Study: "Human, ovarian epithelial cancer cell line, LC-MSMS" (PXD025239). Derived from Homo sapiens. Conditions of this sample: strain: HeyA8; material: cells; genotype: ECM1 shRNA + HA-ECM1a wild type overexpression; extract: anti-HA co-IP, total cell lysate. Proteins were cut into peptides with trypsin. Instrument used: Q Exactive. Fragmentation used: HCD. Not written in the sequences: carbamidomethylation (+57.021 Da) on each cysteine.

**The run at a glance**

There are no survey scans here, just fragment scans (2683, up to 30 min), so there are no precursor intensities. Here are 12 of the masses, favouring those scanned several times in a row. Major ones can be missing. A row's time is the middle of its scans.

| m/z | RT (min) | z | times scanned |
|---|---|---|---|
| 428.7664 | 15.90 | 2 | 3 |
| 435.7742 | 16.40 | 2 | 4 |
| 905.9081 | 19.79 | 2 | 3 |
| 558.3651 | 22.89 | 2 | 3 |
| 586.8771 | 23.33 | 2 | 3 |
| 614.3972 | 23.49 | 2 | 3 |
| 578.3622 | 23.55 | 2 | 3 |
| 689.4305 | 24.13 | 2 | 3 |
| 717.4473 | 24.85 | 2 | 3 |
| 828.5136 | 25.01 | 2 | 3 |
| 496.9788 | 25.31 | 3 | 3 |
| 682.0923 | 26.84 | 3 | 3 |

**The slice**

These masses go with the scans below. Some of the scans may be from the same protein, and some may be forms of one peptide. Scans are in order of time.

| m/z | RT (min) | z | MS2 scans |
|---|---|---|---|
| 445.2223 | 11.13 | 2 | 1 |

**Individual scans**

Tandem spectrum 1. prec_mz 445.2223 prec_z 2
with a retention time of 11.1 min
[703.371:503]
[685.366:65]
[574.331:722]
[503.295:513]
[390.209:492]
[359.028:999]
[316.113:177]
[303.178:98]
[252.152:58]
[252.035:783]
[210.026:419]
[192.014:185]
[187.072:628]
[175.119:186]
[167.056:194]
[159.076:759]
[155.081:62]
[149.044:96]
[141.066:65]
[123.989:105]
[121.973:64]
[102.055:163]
Identified fragments:
ion	m/z
y1 +R	175.12
y2 +Q	303.18
y3 +S	390.21
y4 +L	503.30
y4^2	252.15
y5 +A	574.33
y6 +E	703.37
b2 +DA	187.07
b3 +E	316.11
y6-H2O	685.37
a2	159.08
imm E	102.06
Putative peptide: DAEALSQR
Certainty: 95%
Alternatives: none in contention
From: Myosin-10 (MYH10, P35580)

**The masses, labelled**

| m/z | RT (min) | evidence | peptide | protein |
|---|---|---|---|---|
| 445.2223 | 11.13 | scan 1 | DAEALSQR | MYH10 |